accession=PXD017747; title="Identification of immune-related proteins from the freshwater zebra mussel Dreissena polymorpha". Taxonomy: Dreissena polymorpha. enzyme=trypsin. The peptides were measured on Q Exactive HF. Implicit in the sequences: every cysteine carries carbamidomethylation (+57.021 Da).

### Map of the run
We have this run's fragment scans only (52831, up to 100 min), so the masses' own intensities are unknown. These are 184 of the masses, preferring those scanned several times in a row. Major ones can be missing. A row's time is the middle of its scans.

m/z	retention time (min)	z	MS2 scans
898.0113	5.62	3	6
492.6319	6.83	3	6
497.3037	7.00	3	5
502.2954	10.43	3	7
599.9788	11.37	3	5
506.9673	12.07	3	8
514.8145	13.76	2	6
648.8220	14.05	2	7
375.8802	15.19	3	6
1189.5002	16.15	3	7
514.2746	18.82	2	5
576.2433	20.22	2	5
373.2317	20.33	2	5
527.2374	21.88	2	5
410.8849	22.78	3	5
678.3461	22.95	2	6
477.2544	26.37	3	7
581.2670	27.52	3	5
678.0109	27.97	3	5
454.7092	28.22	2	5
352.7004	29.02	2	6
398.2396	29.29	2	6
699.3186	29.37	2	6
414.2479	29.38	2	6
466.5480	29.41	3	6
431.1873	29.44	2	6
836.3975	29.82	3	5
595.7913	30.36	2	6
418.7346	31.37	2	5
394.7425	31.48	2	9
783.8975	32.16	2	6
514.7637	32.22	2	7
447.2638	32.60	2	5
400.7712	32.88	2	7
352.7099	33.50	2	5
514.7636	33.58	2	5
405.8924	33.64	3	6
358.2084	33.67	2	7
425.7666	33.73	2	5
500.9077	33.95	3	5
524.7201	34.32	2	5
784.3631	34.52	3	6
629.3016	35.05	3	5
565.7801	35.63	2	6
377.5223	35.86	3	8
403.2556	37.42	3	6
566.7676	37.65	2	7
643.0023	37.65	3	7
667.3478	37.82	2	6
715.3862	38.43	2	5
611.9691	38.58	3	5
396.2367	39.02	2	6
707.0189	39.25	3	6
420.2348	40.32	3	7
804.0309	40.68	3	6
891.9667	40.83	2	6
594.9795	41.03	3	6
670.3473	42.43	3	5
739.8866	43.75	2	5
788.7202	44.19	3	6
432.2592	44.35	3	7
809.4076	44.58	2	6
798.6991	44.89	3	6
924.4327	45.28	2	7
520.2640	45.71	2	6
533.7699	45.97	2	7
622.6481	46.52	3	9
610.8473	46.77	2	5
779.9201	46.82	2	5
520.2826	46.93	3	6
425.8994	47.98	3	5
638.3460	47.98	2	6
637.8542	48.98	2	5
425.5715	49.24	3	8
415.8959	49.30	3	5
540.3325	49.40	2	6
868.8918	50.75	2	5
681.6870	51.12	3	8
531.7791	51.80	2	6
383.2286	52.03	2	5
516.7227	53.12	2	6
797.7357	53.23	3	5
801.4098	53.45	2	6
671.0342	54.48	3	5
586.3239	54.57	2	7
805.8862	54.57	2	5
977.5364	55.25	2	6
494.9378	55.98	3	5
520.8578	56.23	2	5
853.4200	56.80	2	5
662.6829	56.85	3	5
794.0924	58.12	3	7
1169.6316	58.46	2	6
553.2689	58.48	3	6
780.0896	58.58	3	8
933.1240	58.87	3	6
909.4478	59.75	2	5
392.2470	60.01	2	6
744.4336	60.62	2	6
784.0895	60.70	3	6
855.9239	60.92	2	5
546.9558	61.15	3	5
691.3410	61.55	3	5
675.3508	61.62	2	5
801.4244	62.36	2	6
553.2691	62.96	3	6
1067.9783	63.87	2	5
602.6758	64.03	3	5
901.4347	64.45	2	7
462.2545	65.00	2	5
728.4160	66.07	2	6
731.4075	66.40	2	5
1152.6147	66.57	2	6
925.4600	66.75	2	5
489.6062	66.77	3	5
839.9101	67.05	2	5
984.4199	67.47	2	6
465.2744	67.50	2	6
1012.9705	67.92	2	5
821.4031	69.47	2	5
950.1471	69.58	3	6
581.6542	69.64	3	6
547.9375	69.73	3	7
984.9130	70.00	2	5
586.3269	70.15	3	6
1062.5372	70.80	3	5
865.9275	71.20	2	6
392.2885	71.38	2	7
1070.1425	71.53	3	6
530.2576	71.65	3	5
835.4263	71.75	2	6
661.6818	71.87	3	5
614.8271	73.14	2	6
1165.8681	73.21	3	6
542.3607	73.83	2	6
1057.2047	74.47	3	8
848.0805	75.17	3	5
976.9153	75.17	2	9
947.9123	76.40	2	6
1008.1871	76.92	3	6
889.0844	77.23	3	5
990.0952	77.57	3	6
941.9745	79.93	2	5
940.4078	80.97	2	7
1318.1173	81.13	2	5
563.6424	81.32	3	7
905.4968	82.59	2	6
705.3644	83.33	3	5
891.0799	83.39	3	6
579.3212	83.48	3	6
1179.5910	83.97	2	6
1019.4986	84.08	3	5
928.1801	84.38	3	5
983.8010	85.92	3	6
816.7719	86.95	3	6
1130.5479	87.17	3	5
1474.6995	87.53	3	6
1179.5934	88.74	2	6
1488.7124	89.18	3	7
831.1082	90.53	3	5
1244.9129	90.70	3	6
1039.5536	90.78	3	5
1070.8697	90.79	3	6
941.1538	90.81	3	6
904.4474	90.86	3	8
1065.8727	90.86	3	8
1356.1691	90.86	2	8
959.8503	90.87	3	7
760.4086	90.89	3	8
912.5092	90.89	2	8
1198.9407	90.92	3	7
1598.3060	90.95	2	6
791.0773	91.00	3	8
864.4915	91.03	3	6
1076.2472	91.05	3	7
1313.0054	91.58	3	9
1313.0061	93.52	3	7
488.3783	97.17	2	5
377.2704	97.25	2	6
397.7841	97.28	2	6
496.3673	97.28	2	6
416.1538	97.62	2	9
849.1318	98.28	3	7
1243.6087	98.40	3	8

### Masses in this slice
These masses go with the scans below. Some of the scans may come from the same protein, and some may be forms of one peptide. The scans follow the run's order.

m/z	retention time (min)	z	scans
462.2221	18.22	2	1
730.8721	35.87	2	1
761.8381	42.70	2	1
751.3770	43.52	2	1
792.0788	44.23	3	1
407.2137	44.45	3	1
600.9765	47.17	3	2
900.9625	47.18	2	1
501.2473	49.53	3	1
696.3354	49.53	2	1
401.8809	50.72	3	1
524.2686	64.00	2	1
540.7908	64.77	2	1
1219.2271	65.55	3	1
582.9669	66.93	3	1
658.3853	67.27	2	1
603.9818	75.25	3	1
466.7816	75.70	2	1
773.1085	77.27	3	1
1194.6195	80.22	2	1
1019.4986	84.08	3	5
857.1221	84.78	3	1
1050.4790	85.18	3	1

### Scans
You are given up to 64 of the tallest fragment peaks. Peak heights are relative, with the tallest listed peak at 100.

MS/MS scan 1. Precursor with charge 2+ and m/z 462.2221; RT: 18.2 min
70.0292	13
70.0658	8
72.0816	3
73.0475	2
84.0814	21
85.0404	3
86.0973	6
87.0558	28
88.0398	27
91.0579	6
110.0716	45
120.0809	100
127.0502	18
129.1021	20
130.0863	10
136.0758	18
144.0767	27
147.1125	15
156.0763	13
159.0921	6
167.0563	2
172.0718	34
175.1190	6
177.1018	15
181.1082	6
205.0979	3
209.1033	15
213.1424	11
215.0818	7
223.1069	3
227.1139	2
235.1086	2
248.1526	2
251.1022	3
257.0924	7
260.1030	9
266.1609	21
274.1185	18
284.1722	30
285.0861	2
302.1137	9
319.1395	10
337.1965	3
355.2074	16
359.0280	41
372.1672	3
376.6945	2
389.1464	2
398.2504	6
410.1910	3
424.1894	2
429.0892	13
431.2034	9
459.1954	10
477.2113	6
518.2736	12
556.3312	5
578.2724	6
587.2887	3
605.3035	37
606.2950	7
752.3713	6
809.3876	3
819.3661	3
Possible peptides:
  NGFSYAHK (prob. 0.99)
From: Actin-modulator (DPMN_004108, A0A9D4RVD9)
Interpreted peaks: 147.1125 is y1+ | 284.1722 is y2+ | 355.2074 is y3+ | 518.2736 is y4+ | 605.3035 is y5+ | 752.3713 is y6+ | 376.6945 is y6++ | 809.3876 is y7+ | 172.0718 is b2+ | 319.1395 is b3+ | 129.1021 is y1-H2O+ | 130.0863 is y1-NH3+ | 266.1609 is y2-H2O+ | 337.1965 is y3-H2O+ | 587.2887 is y5-H2O+ | 302.1137 is b3-NH3+ | 389.1464 is b4-NH3+ | 87.0558 is a1+ | 144.0767 is a2+ | 177.1018 is GF-CO internal | 181.1082 is AH-CO internal | 205.0979 is GF internal | 209.1033 is AH internal | 223.1069 is SY-CO internal | 235.1086 is FS internal | 251.1022 is SY internal | 372.1672 is YAH internal | 459.1954 is SYAH internal | 84.0814 is imm K-NH3 | 110.0716 is imm H | 120.0809 is imm F | 136.0758 is imm Y

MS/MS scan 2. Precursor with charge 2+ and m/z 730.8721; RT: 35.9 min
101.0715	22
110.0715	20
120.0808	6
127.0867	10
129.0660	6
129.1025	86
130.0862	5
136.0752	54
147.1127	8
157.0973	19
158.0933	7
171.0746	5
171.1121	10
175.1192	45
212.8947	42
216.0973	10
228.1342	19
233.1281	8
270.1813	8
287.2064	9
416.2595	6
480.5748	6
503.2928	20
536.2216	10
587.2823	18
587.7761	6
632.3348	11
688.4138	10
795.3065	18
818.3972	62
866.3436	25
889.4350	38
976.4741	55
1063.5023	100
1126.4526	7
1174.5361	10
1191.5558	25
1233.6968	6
Possible peptides:
  LGVQSSAGEESQLR (prob. 0.99)
From: Uncharacterized protein (DPMN_120775, A0A9D4GPK6)
Interpreted peaks: 175.1192 is y1+ | 416.2595 is y3+ | 503.2928 is y4+ | 632.3348 is y5+ | 818.3972 is y7+ | 889.4350 is y8+ | 976.4741 is y9+ | 1063.5023 is y10+ | 1191.5558 is y11+ | 171.1121 is b2+ | 270.1813 is b3+ | 158.0933 is y1-NH3+ | 1174.5361 is y11-NH3+ | 587.2823 is y11-H2O++ | 587.7761 is y11-NH3++ | 129.0660 is AG internal | 129.1025 is GV-CO internal | 157.0973 is GV internal | 216.0973 is QS internal | 228.1342 is VQ internal | 101.0715 is imm Q

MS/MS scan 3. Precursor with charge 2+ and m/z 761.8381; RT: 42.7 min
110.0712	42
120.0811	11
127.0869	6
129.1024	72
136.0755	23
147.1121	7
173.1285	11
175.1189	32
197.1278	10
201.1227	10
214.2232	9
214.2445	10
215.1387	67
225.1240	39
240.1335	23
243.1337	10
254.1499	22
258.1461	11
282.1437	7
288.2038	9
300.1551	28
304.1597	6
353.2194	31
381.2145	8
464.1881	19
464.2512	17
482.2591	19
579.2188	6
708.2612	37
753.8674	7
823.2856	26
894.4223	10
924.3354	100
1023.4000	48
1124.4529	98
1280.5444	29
Possible peptides:
  ELGVTVTDEDCER (prob. 0.99)
From: Proline dehydrogenase (DPMN_012428, A0A9D4N3E8)
Interpreted peaks: 175.1189 is y1+ | 304.1597 is y2+ | 464.1881 is y3+ | 579.2188 is y4+ | 708.2612 is y5+ | 823.2856 is y6+ | 924.3354 is y7+ | 1023.4000 is y8+ | 1124.4529 is y9+ | 1280.5444 is y11+ | 243.1337 is b2+ | 300.1551 is b3+ | 225.1240 is b2-H2O+ | 282.1437 is b3-H2O+ | 381.2145 is b4-H2O+ | 482.2591 is b5-H2O+ | 215.1387 is a2+ | 173.1285 is VT-CO internal | 201.1227 is VT internal | 240.1335 is GVT-H2O internal | 258.1461 is GVT internal

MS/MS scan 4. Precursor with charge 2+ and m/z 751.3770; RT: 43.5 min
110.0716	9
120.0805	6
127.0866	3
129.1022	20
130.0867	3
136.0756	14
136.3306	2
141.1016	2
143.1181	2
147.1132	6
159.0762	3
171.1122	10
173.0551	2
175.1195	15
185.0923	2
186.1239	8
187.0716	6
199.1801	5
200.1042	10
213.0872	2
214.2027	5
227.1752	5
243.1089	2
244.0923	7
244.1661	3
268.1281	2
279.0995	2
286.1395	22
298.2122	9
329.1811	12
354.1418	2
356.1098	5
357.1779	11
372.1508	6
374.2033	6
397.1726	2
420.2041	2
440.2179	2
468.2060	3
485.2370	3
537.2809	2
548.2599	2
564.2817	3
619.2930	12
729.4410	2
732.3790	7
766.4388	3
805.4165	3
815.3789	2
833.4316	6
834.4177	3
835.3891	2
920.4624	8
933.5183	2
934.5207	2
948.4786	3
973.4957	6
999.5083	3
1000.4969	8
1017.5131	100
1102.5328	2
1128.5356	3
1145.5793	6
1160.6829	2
Possible peptides:
  LGDAQPSTIAQNMR (prob. 0.99)
From: Eukaryotic translation initiation factor 6 (EIF6, A0A9D4EBS8)
Interpreted peaks: 175.1195 is y1+ | 420.2041 is y3+ | 548.2599 is y4+ | 619.2930 is y5+ | 732.3790 is y6+ | 833.4316 is y7+ | 920.4624 is y8+ | 1017.5131 is y9+ | 1145.5793 is y10+ | 171.1122 is b2+ | 286.1395 is b3+ | 357.1779 is b4+ | 485.2370 is b5+ | 999.5083 is y9-H2O+ | 1000.4969 is y9-NH3+ | 1128.5356 is y10-NH3+ | 268.1281 is b3-H2O+ | 468.2060 is b5-NH3+ | 564.2817 is b6-H2O+ | 143.1181 is a2+ | 329.1811 is a4+ | 159.0762 is DA-CO internal | 173.0551 is GD internal | 185.0923 is PS internal | 187.0716 is DA internal | 200.1042 is AQ internal | 243.1089 is QN internal | 244.0923 is GDA internal | 372.1508 is GDAQ internal

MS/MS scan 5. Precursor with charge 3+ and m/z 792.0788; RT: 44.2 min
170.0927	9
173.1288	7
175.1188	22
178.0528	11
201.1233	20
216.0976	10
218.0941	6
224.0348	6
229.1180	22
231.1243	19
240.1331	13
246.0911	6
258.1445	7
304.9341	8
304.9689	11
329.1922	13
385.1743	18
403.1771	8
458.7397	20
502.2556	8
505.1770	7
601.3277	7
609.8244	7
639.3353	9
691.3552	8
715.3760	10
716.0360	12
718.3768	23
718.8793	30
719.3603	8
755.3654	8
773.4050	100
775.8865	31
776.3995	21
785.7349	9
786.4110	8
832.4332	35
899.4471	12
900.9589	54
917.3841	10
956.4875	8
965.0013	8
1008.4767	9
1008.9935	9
Possible peptides:
  LDSQKHIDFALTSPYGGGRPGR selected as M+2 (prob. 0.90)
From: Small ribosomal subunit protein uS4 (DPMN_034280, A0A9D4M7K8)
Interpreted peaks: 175.1188 is y1+ | 329.1922 is y3+ | 458.7397 is y9++ | 502.2556 is y10++ | 718.3768 is y14++ | 775.8865 is y15++ | 832.4332 is y16++ | 900.9589 is y17++ | 965.0013 is y18++ | 229.1180 is b2+ | 639.3353 is y7-NH3+ | 899.4471 is y9-NH3+ | 956.4875 is y18-NH3++ | 691.3552 is b6-H2O+ | 201.1233 is a2+ | 785.7349 is prec-NH3+++ | 216.0976 is SQ internal | 718.8793 is y14++ isotope

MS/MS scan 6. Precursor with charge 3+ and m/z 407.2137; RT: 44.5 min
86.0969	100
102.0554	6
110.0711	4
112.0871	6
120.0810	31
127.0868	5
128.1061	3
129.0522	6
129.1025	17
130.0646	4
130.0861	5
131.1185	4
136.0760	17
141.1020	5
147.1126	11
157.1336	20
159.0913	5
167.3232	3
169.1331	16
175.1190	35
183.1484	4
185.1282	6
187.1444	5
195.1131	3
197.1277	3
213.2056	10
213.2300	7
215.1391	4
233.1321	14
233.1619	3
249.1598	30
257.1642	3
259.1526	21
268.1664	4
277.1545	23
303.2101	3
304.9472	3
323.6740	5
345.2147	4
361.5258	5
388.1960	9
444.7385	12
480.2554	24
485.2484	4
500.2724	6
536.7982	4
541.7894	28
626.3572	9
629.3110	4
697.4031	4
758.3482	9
Possible peptides:
  M(+15.99)LAIEEWRR (prob. 0.99)
From: Complex I-B14.7 (DPMN_040084, A0A9D4CUL2)
Interpreted peaks: 175.1190 is y1+ | 259.1526 is y3++ | 323.6740 is y4++ | 388.1960 is y5++ | 444.7385 is y6++ | 480.2554 is y7++ | 536.7982 is y8++ | 500.2724 is y3-NH3+ | 629.3110 is y4-NH3+ | 197.1277 is b2-CH4SO+ | 268.1664 is b3-CH4SO+ | 233.1321 is a2+ | 157.1336 is LA-CO internal | 185.1282 is LA internal | 86.0969 is imm L/I | 102.0554 is imm E | 112.0871 is imm R-NH3 | 159.0913 is imm W

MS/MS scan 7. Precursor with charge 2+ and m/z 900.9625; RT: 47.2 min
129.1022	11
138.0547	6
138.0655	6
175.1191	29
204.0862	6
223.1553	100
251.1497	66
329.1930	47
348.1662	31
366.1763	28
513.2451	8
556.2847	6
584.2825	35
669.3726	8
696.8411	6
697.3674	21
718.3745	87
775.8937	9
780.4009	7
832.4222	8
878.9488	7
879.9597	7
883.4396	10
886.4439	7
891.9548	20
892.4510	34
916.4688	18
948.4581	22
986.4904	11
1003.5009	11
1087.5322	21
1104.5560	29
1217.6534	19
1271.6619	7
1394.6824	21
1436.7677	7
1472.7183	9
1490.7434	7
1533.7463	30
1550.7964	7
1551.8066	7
Possible peptides:
  HIDFALTSPYGGGRPGR (prob. 0.99)
From: Small ribosomal subunit protein uS4 (DPMN_034280, A0A9D4M7K8)
Interpreted peaks: 175.1191 is y1+ | 329.1930 is y3+ | 916.4688 is y9+ | 1003.5009 is y10+ | 1104.5560 is y11+ | 718.3745 is y14++ | 775.8937 is y15++ | 832.4222 is y16++ | 251.1497 is b2+ | 366.1763 is b3+ | 513.2451 is b4+ | 584.2825 is b5+ | 697.3674 is b6+ | 1472.7183 is b14+ | 986.4904 is y10-NH3+ | 1087.5322 is y11-NH3+ | 1271.6619 is y13-NH3+ | 1533.7463 is y15-NH3+ | 348.1662 is b3-H2O+ | 780.4009 is b7-H2O+ | 223.1553 is a2+ | 556.2847 is a5+ | 669.3726 is a6+ | 891.9548 is prec-H2O++ | 892.4510 is prec-NH3++

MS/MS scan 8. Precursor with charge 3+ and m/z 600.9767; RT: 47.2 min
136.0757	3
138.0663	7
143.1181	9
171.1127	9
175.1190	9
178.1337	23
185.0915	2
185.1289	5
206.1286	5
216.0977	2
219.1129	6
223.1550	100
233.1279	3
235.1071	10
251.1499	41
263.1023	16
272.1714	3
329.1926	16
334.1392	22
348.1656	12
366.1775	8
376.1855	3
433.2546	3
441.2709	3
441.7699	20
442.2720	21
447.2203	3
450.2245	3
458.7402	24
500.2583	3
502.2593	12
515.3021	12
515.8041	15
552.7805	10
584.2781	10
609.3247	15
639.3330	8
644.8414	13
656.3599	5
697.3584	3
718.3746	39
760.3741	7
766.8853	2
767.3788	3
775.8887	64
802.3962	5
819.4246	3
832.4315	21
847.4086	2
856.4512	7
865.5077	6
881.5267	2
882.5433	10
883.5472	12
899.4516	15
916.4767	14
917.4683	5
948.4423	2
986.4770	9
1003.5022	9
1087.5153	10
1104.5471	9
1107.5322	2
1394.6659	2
Same neutral mass as scan 7, at another charge and at about the same time. Shared peaks include scan 7's y1+, y3+, y9+, y10+, y11+, y14++, y15++ and y16++.
Possible peptides:
  HIDFALTSPYGGGRPGR (prob. 0.99)
From: Small ribosomal subunit protein uS4 (DPMN_034280, A0A9D4M7K8)
Interpreted peaks: 175.1190 is y1+ | 329.1926 is y3+ | 656.3599 is y7+ | 819.4246 is y8+ | 916.4767 is y9+ | 458.7402 is y9++ | 1003.5022 is y10+ | 502.2593 is y10++ | 1104.5471 is y11+ | 552.7805 is y11++ | 609.3247 is y12++ | 644.8414 is y13++ | 718.3746 is y14++ | 775.8887 is y15++ | 832.4315 is y16++ | 251.1499 is b2+ | 366.1775 is b3+ | 584.2781 is b5+ | 639.3330 is y7-NH3+ | 802.3962 is y8-NH3+ | 899.4516 is y9-NH3+ | 450.2245 is y9-NH3++ | 986.4770 is y10-NH3+ | 766.8853 is y15-H2O++ | 767.3788 is y15-NH3++ | 348.1656 is b3-H2O+ | 223.1550 is a2+ | 185.0915 is SP internal | 185.1289 is AL internal | 219.1129 is FA internal | 235.1071 is DF-CO internal | 263.1023 is DF internal | 334.1392 is DFA internal | 376.1855 is IDF internal | 447.2203 is IDFA internal | 136.0757 is imm Y

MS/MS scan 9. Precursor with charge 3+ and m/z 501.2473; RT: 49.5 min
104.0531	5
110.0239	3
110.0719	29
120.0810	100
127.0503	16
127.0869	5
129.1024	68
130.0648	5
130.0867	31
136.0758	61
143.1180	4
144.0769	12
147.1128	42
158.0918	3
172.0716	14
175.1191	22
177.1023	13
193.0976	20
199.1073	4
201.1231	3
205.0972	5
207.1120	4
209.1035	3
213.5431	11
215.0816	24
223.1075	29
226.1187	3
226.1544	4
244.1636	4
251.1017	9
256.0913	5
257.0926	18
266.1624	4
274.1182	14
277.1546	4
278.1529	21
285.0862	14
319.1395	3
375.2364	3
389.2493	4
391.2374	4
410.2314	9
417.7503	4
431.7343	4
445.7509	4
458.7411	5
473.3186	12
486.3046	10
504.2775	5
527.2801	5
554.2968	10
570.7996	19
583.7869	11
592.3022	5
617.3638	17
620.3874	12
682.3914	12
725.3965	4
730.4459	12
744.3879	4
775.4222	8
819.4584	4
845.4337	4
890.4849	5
Possible peptides: no peptide assigned

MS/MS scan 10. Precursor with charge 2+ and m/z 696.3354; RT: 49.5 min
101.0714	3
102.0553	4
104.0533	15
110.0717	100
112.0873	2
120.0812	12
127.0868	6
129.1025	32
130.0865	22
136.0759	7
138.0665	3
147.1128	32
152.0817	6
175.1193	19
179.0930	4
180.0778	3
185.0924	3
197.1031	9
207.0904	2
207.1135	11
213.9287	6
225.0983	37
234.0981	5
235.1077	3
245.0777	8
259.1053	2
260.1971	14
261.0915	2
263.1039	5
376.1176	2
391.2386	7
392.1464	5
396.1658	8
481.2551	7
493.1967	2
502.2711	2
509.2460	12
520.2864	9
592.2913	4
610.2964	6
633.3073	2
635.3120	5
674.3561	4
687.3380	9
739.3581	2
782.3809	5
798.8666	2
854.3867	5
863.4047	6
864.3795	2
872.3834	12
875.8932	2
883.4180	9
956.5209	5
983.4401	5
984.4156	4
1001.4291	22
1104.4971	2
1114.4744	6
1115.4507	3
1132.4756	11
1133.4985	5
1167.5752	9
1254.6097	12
Possible peptides:
  HSGNITFDEMIK (prob. 0.99)
From: Large ribosomal subunit protein uL11 (DPMN_014329, A0A9D4N733)
Interpreted peaks: 147.1128 is y1+ | 260.1971 is y2+ | 391.2386 is y3+ | 520.2864 is y4+ | 635.3120 is y5+ | 782.3809 is y6+ | 883.4180 is y7+ | 1167.5752 is y10+ | 1254.6097 is y11+ | 225.0983 is b2+ | 396.1658 is b4+ | 509.2460 is b5+ | 610.2964 is b6+ | 872.3834 is b8+ | 1001.4291 is b9+ | 1132.4756 is b10+ | 129.1025 is y1-H2O+ | 130.0865 is y1-NH3+ | 502.2711 is y4-H2O+ | 207.0904 is b2-H2O+ | 592.2913 is b6-H2O+ | 739.3581 is b7-H2O+ | 854.3867 is b8-H2O+ | 983.4401 is b9-H2O+ | 984.4156 is b9-NH3+ | 1114.4744 is b10-H2O+ | 1115.4507 is b10-NH3+ | 197.1031 is a2+ | 481.2551 is a5+ | 687.3380 is prec-H2O++ | 235.1077 is FD-CO internal | 245.0777 is DE internal | 259.1053 is SGN internal | 261.0915 is EM internal | 263.1039 is FD internal | 376.1176 is DEM internal | 392.1464 is FDE internal | 493.1967 is TFDE internal | 102.0553 is imm E | 104.0533 is imm M | 110.0717 is imm H | 120.0812 is imm F

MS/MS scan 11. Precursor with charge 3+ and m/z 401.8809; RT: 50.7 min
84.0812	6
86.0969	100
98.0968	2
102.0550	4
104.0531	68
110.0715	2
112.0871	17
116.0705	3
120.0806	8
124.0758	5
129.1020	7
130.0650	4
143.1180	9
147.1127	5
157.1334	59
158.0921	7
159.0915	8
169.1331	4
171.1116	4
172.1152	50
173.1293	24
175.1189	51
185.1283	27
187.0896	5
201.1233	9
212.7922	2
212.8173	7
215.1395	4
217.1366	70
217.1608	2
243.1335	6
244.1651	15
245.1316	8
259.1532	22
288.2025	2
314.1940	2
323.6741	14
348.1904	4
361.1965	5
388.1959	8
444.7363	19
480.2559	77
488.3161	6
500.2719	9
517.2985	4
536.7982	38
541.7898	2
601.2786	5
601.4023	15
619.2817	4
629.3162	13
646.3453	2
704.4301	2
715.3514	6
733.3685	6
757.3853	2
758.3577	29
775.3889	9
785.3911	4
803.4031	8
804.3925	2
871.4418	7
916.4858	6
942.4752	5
Against scan 6, this peptide measures about 16.00 Da lighter. The peaks in common include scan 6's y1+, y3++, y4++, y5++, y6++, y7++ and y8++.
Possible peptides:
  MLAIEEWRR (prob. 0.99)
From: Complex I-B14.7 (DPMN_040084, A0A9D4CUL2)
Interpreted peaks: 175.1189 is y1+ | 517.2985 is y3+ | 259.1532 is y3++ | 646.3453 is y4+ | 323.6741 is y4++ | 775.3889 is y5+ | 388.1959 is y5++ | 444.7363 is y6++ | 480.2559 is y7++ | 536.7982 is y8++ | 245.1316 is b2+ | 158.0921 is y1-NH3+ | 314.1940 is y2-NH3+ | 500.2719 is y3-NH3+ | 629.3162 is y4-NH3+ | 758.3577 is y5-NH3+ | 871.4418 is y6-NH3+ | 942.4752 is y7-NH3+ | 217.1366 is a2+ | 157.1334 is LA-CO internal | 185.1283 is LA internal | 215.1395 is IE-CO internal | 243.1335 is IE internal | 86.0969 is imm L/I | 102.0550 is imm E | 104.0531 is imm M | 112.0871 is imm R-NH3 | 159.0915 is imm W

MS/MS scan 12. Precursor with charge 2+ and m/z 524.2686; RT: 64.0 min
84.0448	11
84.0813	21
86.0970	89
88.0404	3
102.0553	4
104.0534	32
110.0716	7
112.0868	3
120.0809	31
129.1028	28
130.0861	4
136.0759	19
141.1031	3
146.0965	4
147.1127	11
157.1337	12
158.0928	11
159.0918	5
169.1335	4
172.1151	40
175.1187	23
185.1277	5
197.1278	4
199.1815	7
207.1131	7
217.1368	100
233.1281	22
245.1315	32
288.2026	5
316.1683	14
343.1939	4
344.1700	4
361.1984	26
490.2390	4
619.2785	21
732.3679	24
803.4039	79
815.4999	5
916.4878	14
Relative to scan 11, the neutral mass is about 156.10 Da lighter. Recurring here: that scan's b2+ and y1+. Moved by the same mass: that scan's y3+ to 361.1984 (y2+ here), y4+ to 490.2390 (y3+ here), y5+ to 619.2785 (y4+ here).
Possible peptides:
  MLAIEEWR (prob. 0.99)
From: Complex I-B14.7 (DPMN_040084, A0A9D4CUL2)
Interpreted peaks: 175.1187 is y1+ | 361.1984 is y2+ | 490.2390 is y3+ | 619.2785 is y4+ | 732.3679 is y5+ | 803.4039 is y6+ | 916.4878 is y7+ | 245.1315 is b2+ | 316.1683 is b3+ | 158.0928 is y1-NH3+ | 344.1700 is y2-NH3+ | 217.1368 is a2+ | 157.1337 is LA-CO internal | 185.1277 is LA internal | 84.0448 is imm E-H2O | 86.0970 is imm L/I | 102.0553 is imm E | 104.0534 is imm M | 112.0868 is imm R-NH3 | 159.0918 is imm W

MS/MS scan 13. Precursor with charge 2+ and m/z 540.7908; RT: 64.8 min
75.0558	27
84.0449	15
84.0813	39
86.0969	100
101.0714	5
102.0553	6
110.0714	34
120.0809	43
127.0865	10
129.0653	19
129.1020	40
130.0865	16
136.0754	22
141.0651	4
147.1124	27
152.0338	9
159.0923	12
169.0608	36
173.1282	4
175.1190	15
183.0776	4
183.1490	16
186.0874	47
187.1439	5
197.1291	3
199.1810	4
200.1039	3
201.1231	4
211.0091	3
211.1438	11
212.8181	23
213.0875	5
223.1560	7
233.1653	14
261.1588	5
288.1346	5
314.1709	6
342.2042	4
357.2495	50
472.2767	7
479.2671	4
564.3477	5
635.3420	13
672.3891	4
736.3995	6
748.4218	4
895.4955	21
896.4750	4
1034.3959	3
Possible peptides:
  GQFLYDPLK (prob. 0.99)
From: Proline dehydrogenase (DPMN_012428, A0A9D4N3E8)
Interpreted peaks: 147.1124 is y1+ | 357.2495 is y3+ | 472.2767 is y4+ | 635.3420 is y5+ | 748.4218 is y6+ | 895.4955 is y7+ | 186.0874 is b2+ | 129.1020 is y1-H2O+ | 130.0865 is y1-NH3+ | 169.0608 is b2-NH3+ | 183.1490 is PL-CO internal | 211.1438 is PL internal | 213.0875 is DP internal | 233.1653 is FL-CO internal | 261.1588 is FL internal | 84.0449 is imm Q-NH3 | 84.0813 is imm K-NH3 | 86.0969 is imm L/I | 101.0714 is imm Q | 120.0809 is imm F | 136.0754 is imm Y

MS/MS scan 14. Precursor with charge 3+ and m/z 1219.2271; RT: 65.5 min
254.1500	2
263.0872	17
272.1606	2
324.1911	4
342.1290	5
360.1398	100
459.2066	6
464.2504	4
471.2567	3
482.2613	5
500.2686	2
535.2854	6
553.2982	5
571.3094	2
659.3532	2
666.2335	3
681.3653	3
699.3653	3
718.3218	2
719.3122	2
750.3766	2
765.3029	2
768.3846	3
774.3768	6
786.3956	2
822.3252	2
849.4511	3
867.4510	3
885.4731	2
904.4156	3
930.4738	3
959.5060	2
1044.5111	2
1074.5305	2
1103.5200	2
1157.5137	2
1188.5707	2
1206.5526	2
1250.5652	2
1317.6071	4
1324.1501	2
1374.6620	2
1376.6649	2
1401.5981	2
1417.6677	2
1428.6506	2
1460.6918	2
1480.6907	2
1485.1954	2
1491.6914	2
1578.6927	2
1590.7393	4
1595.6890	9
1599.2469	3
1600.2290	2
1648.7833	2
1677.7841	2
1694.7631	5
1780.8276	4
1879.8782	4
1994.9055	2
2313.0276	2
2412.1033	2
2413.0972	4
Possible peptides:
  EVLGTAQSVGCTVDGKPPHDVIDGVNSGEYDVPDE (prob. 0.90)
From: Large ribosomal subunit protein uL11 (DPMN_014329, A0A9D4N733)
Interpreted peaks: 263.0872 is y2+ | 360.1398 is y3+ | 459.2066 is y4+ | 1578.6927 is y30++ | 500.2686 is b5+ | 571.3094 is b6+ | 699.3653 is b7+ | 786.3956 is b8+ | 885.4731 is b9+ | 1417.6677 is b14+ | 1074.5305 is b21++ | 1188.5707 is b23++ | 1599.2469 is b31++ | 1648.7833 is b32++ | 342.1290 is y3-H2O+ | 324.1911 is b3-H2O+ | 482.2613 is b5-H2O+ | 553.2982 is b6-H2O+ | 681.3653 is b7-H2O+ | 768.3846 is b8-H2O+ | 867.4510 is b9-H2O+ | 1590.7393 is b31-NH3++ | 254.1500 is LGT-H2O internal | 272.1606 is LGT internal | 659.3532 is PPHDVI internal

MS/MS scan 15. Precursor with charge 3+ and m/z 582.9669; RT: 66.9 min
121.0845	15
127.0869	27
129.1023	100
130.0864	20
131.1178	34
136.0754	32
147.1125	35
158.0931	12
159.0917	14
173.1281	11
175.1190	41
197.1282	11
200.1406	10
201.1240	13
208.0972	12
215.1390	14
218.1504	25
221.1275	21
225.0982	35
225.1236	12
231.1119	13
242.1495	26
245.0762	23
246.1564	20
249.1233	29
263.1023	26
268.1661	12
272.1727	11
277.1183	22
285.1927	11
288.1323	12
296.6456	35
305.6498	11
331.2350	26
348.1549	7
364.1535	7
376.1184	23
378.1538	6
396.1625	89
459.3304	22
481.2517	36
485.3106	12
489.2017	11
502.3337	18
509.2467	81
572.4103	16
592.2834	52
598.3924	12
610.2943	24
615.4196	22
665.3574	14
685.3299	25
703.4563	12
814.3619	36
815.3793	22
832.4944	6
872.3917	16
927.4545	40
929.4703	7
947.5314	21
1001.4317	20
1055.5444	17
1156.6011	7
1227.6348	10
Compared with scan 10, this peptide measures about 355.22 Da heavier. The peaks in common include that scan's b2+, b4+, b5+, b6+, b8+, b9+ and y1+. Shifted by that mass: scan 10's y2+ to 615.4196 (y5+ here).
Possible peptides:
  HSGNITFDEMIK(+43.01)IAK (prob. 0.90)
From: Large ribosomal subunit protein uL11 (DPMN_014329, A0A9D4N733)
Interpreted peaks: 147.1125 is y1+ | 218.1504 is y2+ | 331.2350 is y3+ | 502.3337 is y4+ | 615.4196 is y5+ | 225.0982 is b2+ | 396.1625 is b4+ | 509.2467 is b5+ | 610.2943 is b6+ | 305.6498 is b6++ | 872.3917 is b8+ | 1001.4317 is b9+ | 129.1023 is y1-H2O+ | 130.0864 is y1-NH3+ | 200.1406 is y2-H2O+ | 201.1240 is y2-NH3+ | 485.3106 is y4-NH3+ | 598.3924 is y5-NH3+ | 378.1538 is b4-H2O+ | 592.2834 is b6-H2O+ | 296.6456 is b6-H2O++ | 481.2517 is a5+ | 376.1184 is DEM internal | 489.2017 is DEMI internal

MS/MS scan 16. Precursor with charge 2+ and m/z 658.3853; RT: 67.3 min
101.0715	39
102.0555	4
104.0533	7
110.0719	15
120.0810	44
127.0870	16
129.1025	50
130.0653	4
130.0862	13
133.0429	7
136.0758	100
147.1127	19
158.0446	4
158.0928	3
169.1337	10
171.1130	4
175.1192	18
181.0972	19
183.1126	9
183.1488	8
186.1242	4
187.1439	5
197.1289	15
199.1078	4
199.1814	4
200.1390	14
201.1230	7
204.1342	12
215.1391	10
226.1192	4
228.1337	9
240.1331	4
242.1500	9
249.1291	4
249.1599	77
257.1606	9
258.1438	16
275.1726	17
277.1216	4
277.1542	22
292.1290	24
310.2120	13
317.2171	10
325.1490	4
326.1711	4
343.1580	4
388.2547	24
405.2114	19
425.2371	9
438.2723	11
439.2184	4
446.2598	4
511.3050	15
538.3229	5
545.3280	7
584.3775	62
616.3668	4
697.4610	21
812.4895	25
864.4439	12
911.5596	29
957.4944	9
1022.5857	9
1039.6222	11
Possible peptides:
  IYQVDLPVIQK (prob. 0.99)
From: Autophagy protein 5 (DPMN_044752, A0A9D4D4Z3)
Interpreted peaks: 147.1127 is y1+ | 275.1726 is y2+ | 388.2547 is y3+ | 584.3775 is y5+ | 697.4610 is y6+ | 812.4895 is y7+ | 911.5596 is y8+ | 1039.6222 is y9+ | 277.1542 is b2+ | 405.2114 is b3+ | 129.1025 is y1-H2O+ | 130.0862 is y1-NH3+ | 257.1606 is y2-H2O+ | 258.1438 is y2-NH3+ | 1022.5857 is y9-NH3+ | 511.3050 is y9-H2O++ | 249.1599 is a2+ | 169.1337 is PV-CO internal | 197.1289 is PV internal | 200.1390 is QV-CO internal | 228.1337 is QV internal | 242.1500 is IQ internal | 292.1290 is YQ internal | 310.2120 is LPV internal | 326.1711 is DLP internal | 425.2371 is VDLP internal | 438.2723 is PVIQ internal | 101.0715 is imm Q | 136.0758 is imm Y

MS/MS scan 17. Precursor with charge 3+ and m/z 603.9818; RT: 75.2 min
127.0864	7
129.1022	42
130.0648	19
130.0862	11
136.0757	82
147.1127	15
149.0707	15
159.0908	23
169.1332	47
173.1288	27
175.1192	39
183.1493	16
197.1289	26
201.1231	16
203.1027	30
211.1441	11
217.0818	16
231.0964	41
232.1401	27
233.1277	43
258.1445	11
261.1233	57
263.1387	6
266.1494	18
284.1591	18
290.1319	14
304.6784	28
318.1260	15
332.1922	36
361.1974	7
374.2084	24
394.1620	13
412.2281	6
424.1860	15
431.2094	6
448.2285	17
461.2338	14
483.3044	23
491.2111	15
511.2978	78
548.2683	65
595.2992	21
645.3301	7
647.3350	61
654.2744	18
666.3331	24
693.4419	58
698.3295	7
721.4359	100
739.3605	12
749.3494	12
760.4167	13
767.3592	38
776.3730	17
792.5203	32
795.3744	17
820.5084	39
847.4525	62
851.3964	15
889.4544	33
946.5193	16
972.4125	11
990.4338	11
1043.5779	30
Possible peptides:
  TEYPYLPVSIVSEGQK (prob. 0.99)
From: Actin-modulator (DPMN_004108, A0A9D4RVD9)
Interpreted peaks: 147.1127 is y1+ | 332.1922 is y3+ | 461.2338 is y4+ | 548.2683 is y5+ | 647.3350 is y6+ | 760.4167 is y7+ | 847.4525 is y8+ | 946.5193 is y9+ | 1043.5779 is y10+ | 231.0964 is b2+ | 394.1620 is b3+ | 491.2111 is b4+ | 654.2744 is b5+ | 767.3592 is b6+ | 129.1022 is y1-H2O+ | 130.0862 is y1-NH3+ | 258.1445 is y2-NH3+ | 749.3494 is b6-H2O+ | 203.1027 is a2+ | 739.3605 is a6+ | 266.1494 is PVS-H2O internal | 284.1591 is PVS internal | 374.2084 is PYL internal | 424.1860 is YPY internal | 136.0757 is imm Y

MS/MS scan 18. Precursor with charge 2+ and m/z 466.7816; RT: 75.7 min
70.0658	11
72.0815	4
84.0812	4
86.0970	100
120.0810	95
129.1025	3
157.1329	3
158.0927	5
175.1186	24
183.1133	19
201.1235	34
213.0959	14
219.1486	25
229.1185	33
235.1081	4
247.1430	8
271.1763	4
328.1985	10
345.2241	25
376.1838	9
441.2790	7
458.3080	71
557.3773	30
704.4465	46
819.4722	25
Possible peptides:
  LDFVLGLR (prob. 0.99)
From: Small ribosomal subunit protein uS4 (DPMN_034280, A0A9D4M7K8)
Interpreted peaks: 175.1186 is y1+ | 345.2241 is y3+ | 458.3080 is y4+ | 557.3773 is y5+ | 704.4465 is y6+ | 819.4722 is y7+ | 229.1185 is b2+ | 376.1838 is b3+ | 158.0927 is y1-NH3+ | 271.1763 is y2-NH3+ | 328.1985 is y3-NH3+ | 441.2790 is y4-NH3+ | 201.1235 is a2+ | 219.1486 is FV-CO internal | 247.1430 is FV internal | 72.0815 is imm V | 86.0970 is imm L/I | 120.0810 is imm F

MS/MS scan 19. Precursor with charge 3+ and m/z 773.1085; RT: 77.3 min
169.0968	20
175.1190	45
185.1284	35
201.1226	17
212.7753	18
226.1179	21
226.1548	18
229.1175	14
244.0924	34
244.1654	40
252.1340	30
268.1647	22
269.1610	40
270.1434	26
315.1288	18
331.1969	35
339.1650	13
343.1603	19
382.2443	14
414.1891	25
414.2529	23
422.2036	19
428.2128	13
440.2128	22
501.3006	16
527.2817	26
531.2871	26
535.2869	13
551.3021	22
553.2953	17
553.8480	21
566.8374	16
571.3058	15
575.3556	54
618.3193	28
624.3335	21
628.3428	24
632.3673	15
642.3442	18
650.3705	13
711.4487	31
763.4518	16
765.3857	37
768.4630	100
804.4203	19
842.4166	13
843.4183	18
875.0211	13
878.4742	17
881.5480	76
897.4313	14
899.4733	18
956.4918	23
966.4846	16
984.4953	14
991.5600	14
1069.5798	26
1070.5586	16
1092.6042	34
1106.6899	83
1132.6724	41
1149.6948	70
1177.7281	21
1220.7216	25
Possible peptides:
  AIGGEVPATSTLAPK(+43.01)IGPLGLSPK (prob. 0.90)
From: Large ribosomal subunit protein uL11 (DPMN_014329, A0A9D4N733)
Interpreted peaks: 244.1654 is y2+ | 331.1969 is y3+ | 501.3006 is y5+ | 711.4487 is y7+ | 768.4630 is y8+ | 881.5480 is y9+ | 1149.6948 is y11+ | 575.3556 is y11++ | 1220.7216 is y12+ | 185.1284 is b2+ | 428.2128 is b5+ | 527.2817 is b6+ | 624.3335 is b7+ | 984.4953 is b11+ | 226.1548 is y2-H2O+ | 1132.6724 is y11-NH3+ | 566.8374 is y11-NH3++ | 966.4846 is b11-H2O+ | 244.0924 is GGE internal | 252.1340 is PAT-H2O internal | 268.1647 is VPA internal | 270.1434 is PAT internal | 343.1603 is GGEV internal | 382.2443 is PK(+43.01)I internal | 571.3058 is PATSTL internal

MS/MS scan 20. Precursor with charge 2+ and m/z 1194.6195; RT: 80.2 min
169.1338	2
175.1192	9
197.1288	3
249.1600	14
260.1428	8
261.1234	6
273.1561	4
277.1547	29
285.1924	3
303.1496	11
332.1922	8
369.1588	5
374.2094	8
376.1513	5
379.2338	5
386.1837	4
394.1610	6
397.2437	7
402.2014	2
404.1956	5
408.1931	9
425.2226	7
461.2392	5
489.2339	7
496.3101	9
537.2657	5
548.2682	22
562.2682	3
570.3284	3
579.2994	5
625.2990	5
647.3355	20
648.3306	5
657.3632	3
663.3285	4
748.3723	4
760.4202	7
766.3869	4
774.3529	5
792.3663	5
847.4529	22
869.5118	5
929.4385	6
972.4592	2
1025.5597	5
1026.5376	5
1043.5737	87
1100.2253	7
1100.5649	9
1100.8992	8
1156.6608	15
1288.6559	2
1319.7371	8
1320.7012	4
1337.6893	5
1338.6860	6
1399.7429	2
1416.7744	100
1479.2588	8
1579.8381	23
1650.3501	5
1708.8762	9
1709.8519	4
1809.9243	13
Relative to scan 17, this peptide measures about 578.30 Da heavier. Recurring here: scan 17's y3+, y4+, y5+, y6+, y7+, y8+ and y10+. Shifted by that mass: scan 17's b3+ to 972.4592 (b7+ here).
Possible peptides:
  YLMK(+43.01)TEYPYLPVSIVSEGQK (prob. 0.90)
From: Actin-modulator (DPMN_004108, A0A9D4RVD9)
Interpreted peaks: 332.1922 is y3+ | 461.2392 is y4+ | 548.2682 is y5+ | 647.3355 is y6+ | 760.4202 is y7+ | 847.4529 is y8+ | 1043.5737 is y10+ | 1156.6608 is y11+ | 1319.7371 is y12+ | 1416.7744 is y13+ | 1579.8381 is y14+ | 1708.8762 is y15+ | 1809.9243 is y16+ | 277.1547 is b2+ | 408.1931 is b3+ | 579.2994 is b4+ | 972.4592 is b7+ | 1025.5597 is y10-H2O+ | 1026.5376 is y10-NH3+ | 570.3284 is y11-NH3++ | 1399.7429 is y13-NH3+ | 562.2682 is b4-NH3+ | 792.3663 is b6-NH3+ | 249.1600 is a2+ | 169.1338 is PV-CO internal | 197.1288 is PV internal | 261.1234 is YP internal | 273.1561 is K(+43.01)T internal | 303.1496 is MK(+43.01) internal | 374.2094 is PYL internal | 376.1513 is TEY-H2O internal | 386.1837 is MK(+43.01)T-H2O internal | 394.1610 is TEY internal | 397.2437 is LPVS internal | 402.2014 is K(+43.01)TE internal | 404.1956 is MK(+43.01)T internal | 496.3101 is PVSIV internal | 657.3632 is PYLPVS internal

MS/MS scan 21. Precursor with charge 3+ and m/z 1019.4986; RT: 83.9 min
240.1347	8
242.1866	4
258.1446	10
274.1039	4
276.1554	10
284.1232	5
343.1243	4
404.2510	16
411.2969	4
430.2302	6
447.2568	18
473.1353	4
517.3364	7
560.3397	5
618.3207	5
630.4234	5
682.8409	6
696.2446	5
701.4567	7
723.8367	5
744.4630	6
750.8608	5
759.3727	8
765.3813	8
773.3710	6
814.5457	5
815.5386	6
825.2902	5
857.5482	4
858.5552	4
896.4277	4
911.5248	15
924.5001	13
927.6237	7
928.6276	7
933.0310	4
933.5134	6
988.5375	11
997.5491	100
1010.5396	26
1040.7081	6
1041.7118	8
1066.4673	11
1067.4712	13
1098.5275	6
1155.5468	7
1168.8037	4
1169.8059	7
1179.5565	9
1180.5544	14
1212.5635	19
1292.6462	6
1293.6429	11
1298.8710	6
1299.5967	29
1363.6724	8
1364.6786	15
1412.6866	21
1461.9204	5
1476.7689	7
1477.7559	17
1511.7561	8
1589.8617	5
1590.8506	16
Possible peptides: no peptide assigned

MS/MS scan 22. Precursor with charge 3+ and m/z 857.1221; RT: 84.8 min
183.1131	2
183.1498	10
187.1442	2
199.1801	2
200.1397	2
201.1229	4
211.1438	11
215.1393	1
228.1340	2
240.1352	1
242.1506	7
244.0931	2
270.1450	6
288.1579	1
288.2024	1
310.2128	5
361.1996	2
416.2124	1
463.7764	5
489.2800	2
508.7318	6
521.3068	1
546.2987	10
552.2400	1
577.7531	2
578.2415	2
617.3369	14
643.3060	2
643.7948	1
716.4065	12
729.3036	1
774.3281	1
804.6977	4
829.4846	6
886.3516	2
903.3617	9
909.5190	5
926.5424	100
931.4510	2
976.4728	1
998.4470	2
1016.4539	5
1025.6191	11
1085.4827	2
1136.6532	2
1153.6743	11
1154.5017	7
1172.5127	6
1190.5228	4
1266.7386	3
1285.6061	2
Possible peptides:
  TSVQDQDELSSLLQVPLVAGTVNR (prob. 0.98)
From: Eukaryotic translation initiation factor 6 (EIF6, A0A9D4EBS8)
Interpreted peaks: 489.2800 is y4+ | 546.2987 is y5+ | 617.3369 is y6+ | 716.4065 is y7+ | 829.4846 is y8+ | 926.5424 is y9+ | 463.7764 is y9++ | 1025.6191 is y10+ | 1153.6743 is y11+ | 1266.7386 is y12+ | 288.1579 is b3+ | 416.2124 is b4+ | 774.3281 is b7+ | 903.3617 is b8+ | 1016.4539 is b9+ | 1190.5228 is b11+ | 909.5190 is y9-NH3+ | 1136.6532 is y11-NH3+ | 270.1450 is b3-H2O+ | 886.3516 is b8-NH3+ | 998.4470 is b9-H2O+ | 1085.4827 is b10-H2O+ | 1172.5127 is b11-H2O+ | 1285.6061 is b12-H2O+ | 183.1131 is LS-H2O internal | 183.1498 is PL-CO internal | 200.1397 is VQ-CO internal | 201.1229 is LS internal | 211.1438 is PL internal | 228.1340 is VQ internal | 242.1506 is LQ internal | 244.0931 is QD internal | 310.2128 is VPL internal

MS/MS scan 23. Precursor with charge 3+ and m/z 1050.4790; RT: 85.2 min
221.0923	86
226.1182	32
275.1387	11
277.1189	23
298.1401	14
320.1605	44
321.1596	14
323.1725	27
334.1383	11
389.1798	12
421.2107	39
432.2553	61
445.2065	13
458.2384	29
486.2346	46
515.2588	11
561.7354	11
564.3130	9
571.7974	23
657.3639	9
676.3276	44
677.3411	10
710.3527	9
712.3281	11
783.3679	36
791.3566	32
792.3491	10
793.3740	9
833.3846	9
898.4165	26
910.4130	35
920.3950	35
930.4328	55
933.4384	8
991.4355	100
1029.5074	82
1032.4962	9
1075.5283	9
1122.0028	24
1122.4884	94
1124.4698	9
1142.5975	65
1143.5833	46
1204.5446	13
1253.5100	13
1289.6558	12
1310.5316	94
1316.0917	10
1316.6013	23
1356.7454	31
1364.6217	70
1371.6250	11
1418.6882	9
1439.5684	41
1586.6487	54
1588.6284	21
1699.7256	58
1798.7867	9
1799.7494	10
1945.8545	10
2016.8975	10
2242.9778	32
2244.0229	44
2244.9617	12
Possible peptides:
  GYVTPPQYPEAFVLFEGMMAEDEDKER selected as M+1 (prob. 0.95)
  GYVTPPQ(+0.98)YPEAFVLFEGMMAEDEDKER (prob. 0.05)
A deamidated peptide is hard to tell from a heavier isotope of the unmodified one.
From: Complex I-B14.7 (DPMN_040084, A0A9D4CUL2)
Interpreted peaks (top candidate): 432.2553 is y3+ | 676.3276 is y5+ | 791.3566 is y6+ | 920.3950 is y7+ | 991.4355 is y8+ | 1122.4884 is y9+ | 561.7354 is y9++ | 1253.5100 is y10+ | 1310.5316 is y11+ | 1439.5684 is y12+ | 1586.6487 is y13+ | 1699.7256 is y14+ | 1798.7867 is y15+ | 1945.8545 is y16+ | 2016.8975 is y17+ | 2242.9778 is y19+ | 1122.0028 is y19++ | 1316.0917 is y22++ | 1364.6217 is y23++ | 221.0923 is b2+ | 320.1605 is b3+ | 421.2107 is b4+ | 226.1182 is PQ internal | 277.1189 is FE internal | 298.1401 is PEA internal | 323.1725 is PPQ internal | 334.1383 is FEG internal | 389.1798 is PQY internal | 445.2065 is PEAF internal | 486.2346 is PPQY internal | 657.3639 is PEAFVL internal | 712.3281 is PPQYPE internal | 1316.6013 is y22++ isotope

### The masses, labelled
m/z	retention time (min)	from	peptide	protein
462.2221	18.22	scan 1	NGFSYAHK	Actin-modulator (A0A9D4RVD9)
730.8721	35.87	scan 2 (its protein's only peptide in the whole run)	LGVQSSAGEESQLR	Uncharacterized protein (A0A9D4GPK6) (rests on one peptide)
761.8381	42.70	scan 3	ELGVTVTDEDCER	Proline dehydrogenase (A0A9D4N3E8)
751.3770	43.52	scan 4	LGDAQPSTIAQNMR	EIF6
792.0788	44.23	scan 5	LDSQKHIDFALTSPYGGGRPGR selected as M+2	Small ribosomal subunit protein uS4 (A0A9D4M7K8)
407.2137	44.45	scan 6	M(+15.99)LAIEEWRR	Complex I-B14.7 (A0A9D4CUL2)
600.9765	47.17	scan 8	HIDFALTSPYGGGRPGR	Small ribosomal subunit protein uS4 (A0A9D4M7K8)
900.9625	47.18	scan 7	HIDFALTSPYGGGRPGR	Small ribosomal subunit protein uS4 (A0A9D4M7K8)
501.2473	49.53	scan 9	unlabelled	-
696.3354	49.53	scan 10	HSGNITFDEMIK	Large ribosomal subunit protein uL11 (A0A9D4N733)
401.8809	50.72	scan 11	MLAIEEWRR	Complex I-B14.7 (A0A9D4CUL2)
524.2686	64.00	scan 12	MLAIEEWR	Complex I-B14.7 (A0A9D4CUL2)
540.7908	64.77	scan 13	GQFLYDPLK	Proline dehydrogenase (A0A9D4N3E8)
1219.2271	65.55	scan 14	EVLGTAQSVGCTVDGKPPHDVIDGVNSGEYDVPDE	Large ribosomal subunit protein uL11 (A0A9D4N733)
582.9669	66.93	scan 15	HSGNITFDEMIK(+43.01)IAK	Large ribosomal subunit protein uL11 (A0A9D4N733)
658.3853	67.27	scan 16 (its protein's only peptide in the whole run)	IYQVDLPVIQK	Autophagy protein 5 (A0A9D4D4Z3) (rests on one peptide)
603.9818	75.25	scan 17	TEYPYLPVSIVSEGQK	Actin-modulator (A0A9D4RVD9)
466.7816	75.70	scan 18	LDFVLGLR	Small ribosomal subunit protein uS4 (A0A9D4M7K8)
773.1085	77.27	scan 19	AIGGEVPATSTLAPK(+43.01)IGPLGLSPK	Large ribosomal subunit protein uL11 (A0A9D4N733)
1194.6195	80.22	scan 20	YLMK(+43.01)TEYPYLPVSIVSEGQK	Actin-modulator (A0A9D4RVD9)
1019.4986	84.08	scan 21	unlabelled	-
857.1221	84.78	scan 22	TSVQDQDELSSLLQVPLVAGTVNR	EIF6
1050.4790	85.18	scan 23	GYVTPPQYPEAFVLFEGMMAEDEDKER selected as M+1	Complex I-B14.7 (A0A9D4CUL2)

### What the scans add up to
- Scans 1, 17 and 20: 3 peptides of Actin-modulator (DPMN_004108, A0A9D4RVD9). These scans cover residues 380-407 of its 419 residues.
- Scans 3 and 13: 2 peptides of Proline dehydrogenase (DPMN_012428, A0A9D4N3E8). These scans cover residues 298-310 and 606-614 of its 623 residues.
- Scans 4 and 22: 2 peptides of Eukaryotic translation initiation factor 6 (EIF6, A0A9D4EBS8). These scans cover residues 165-188 and 224-237 of its 330 residues.
- Scans 5, 7, 8 and 18: 3 peptides of Small ribosomal subunit protein uS4 (DPMN_034280, A0A9D4M7K8). These scans cover residues 3-10 and 60-81 of its 101 residues.
- Scans 6, 11, 12 and 23: 3 peptides of Complex I-B14.7 (DPMN_040084, A0A9D4CUL2). These scans cover residues 172-198 and 201-209 of its 216 residues.
- Scans 10, 14, 15 and 19: 4 peptides of Large ribosomal subunit protein uL11 (DPMN_014329, A0A9D4N733). These scans cover residues 17-40, 100-114 and 131-165 of its 165 residues.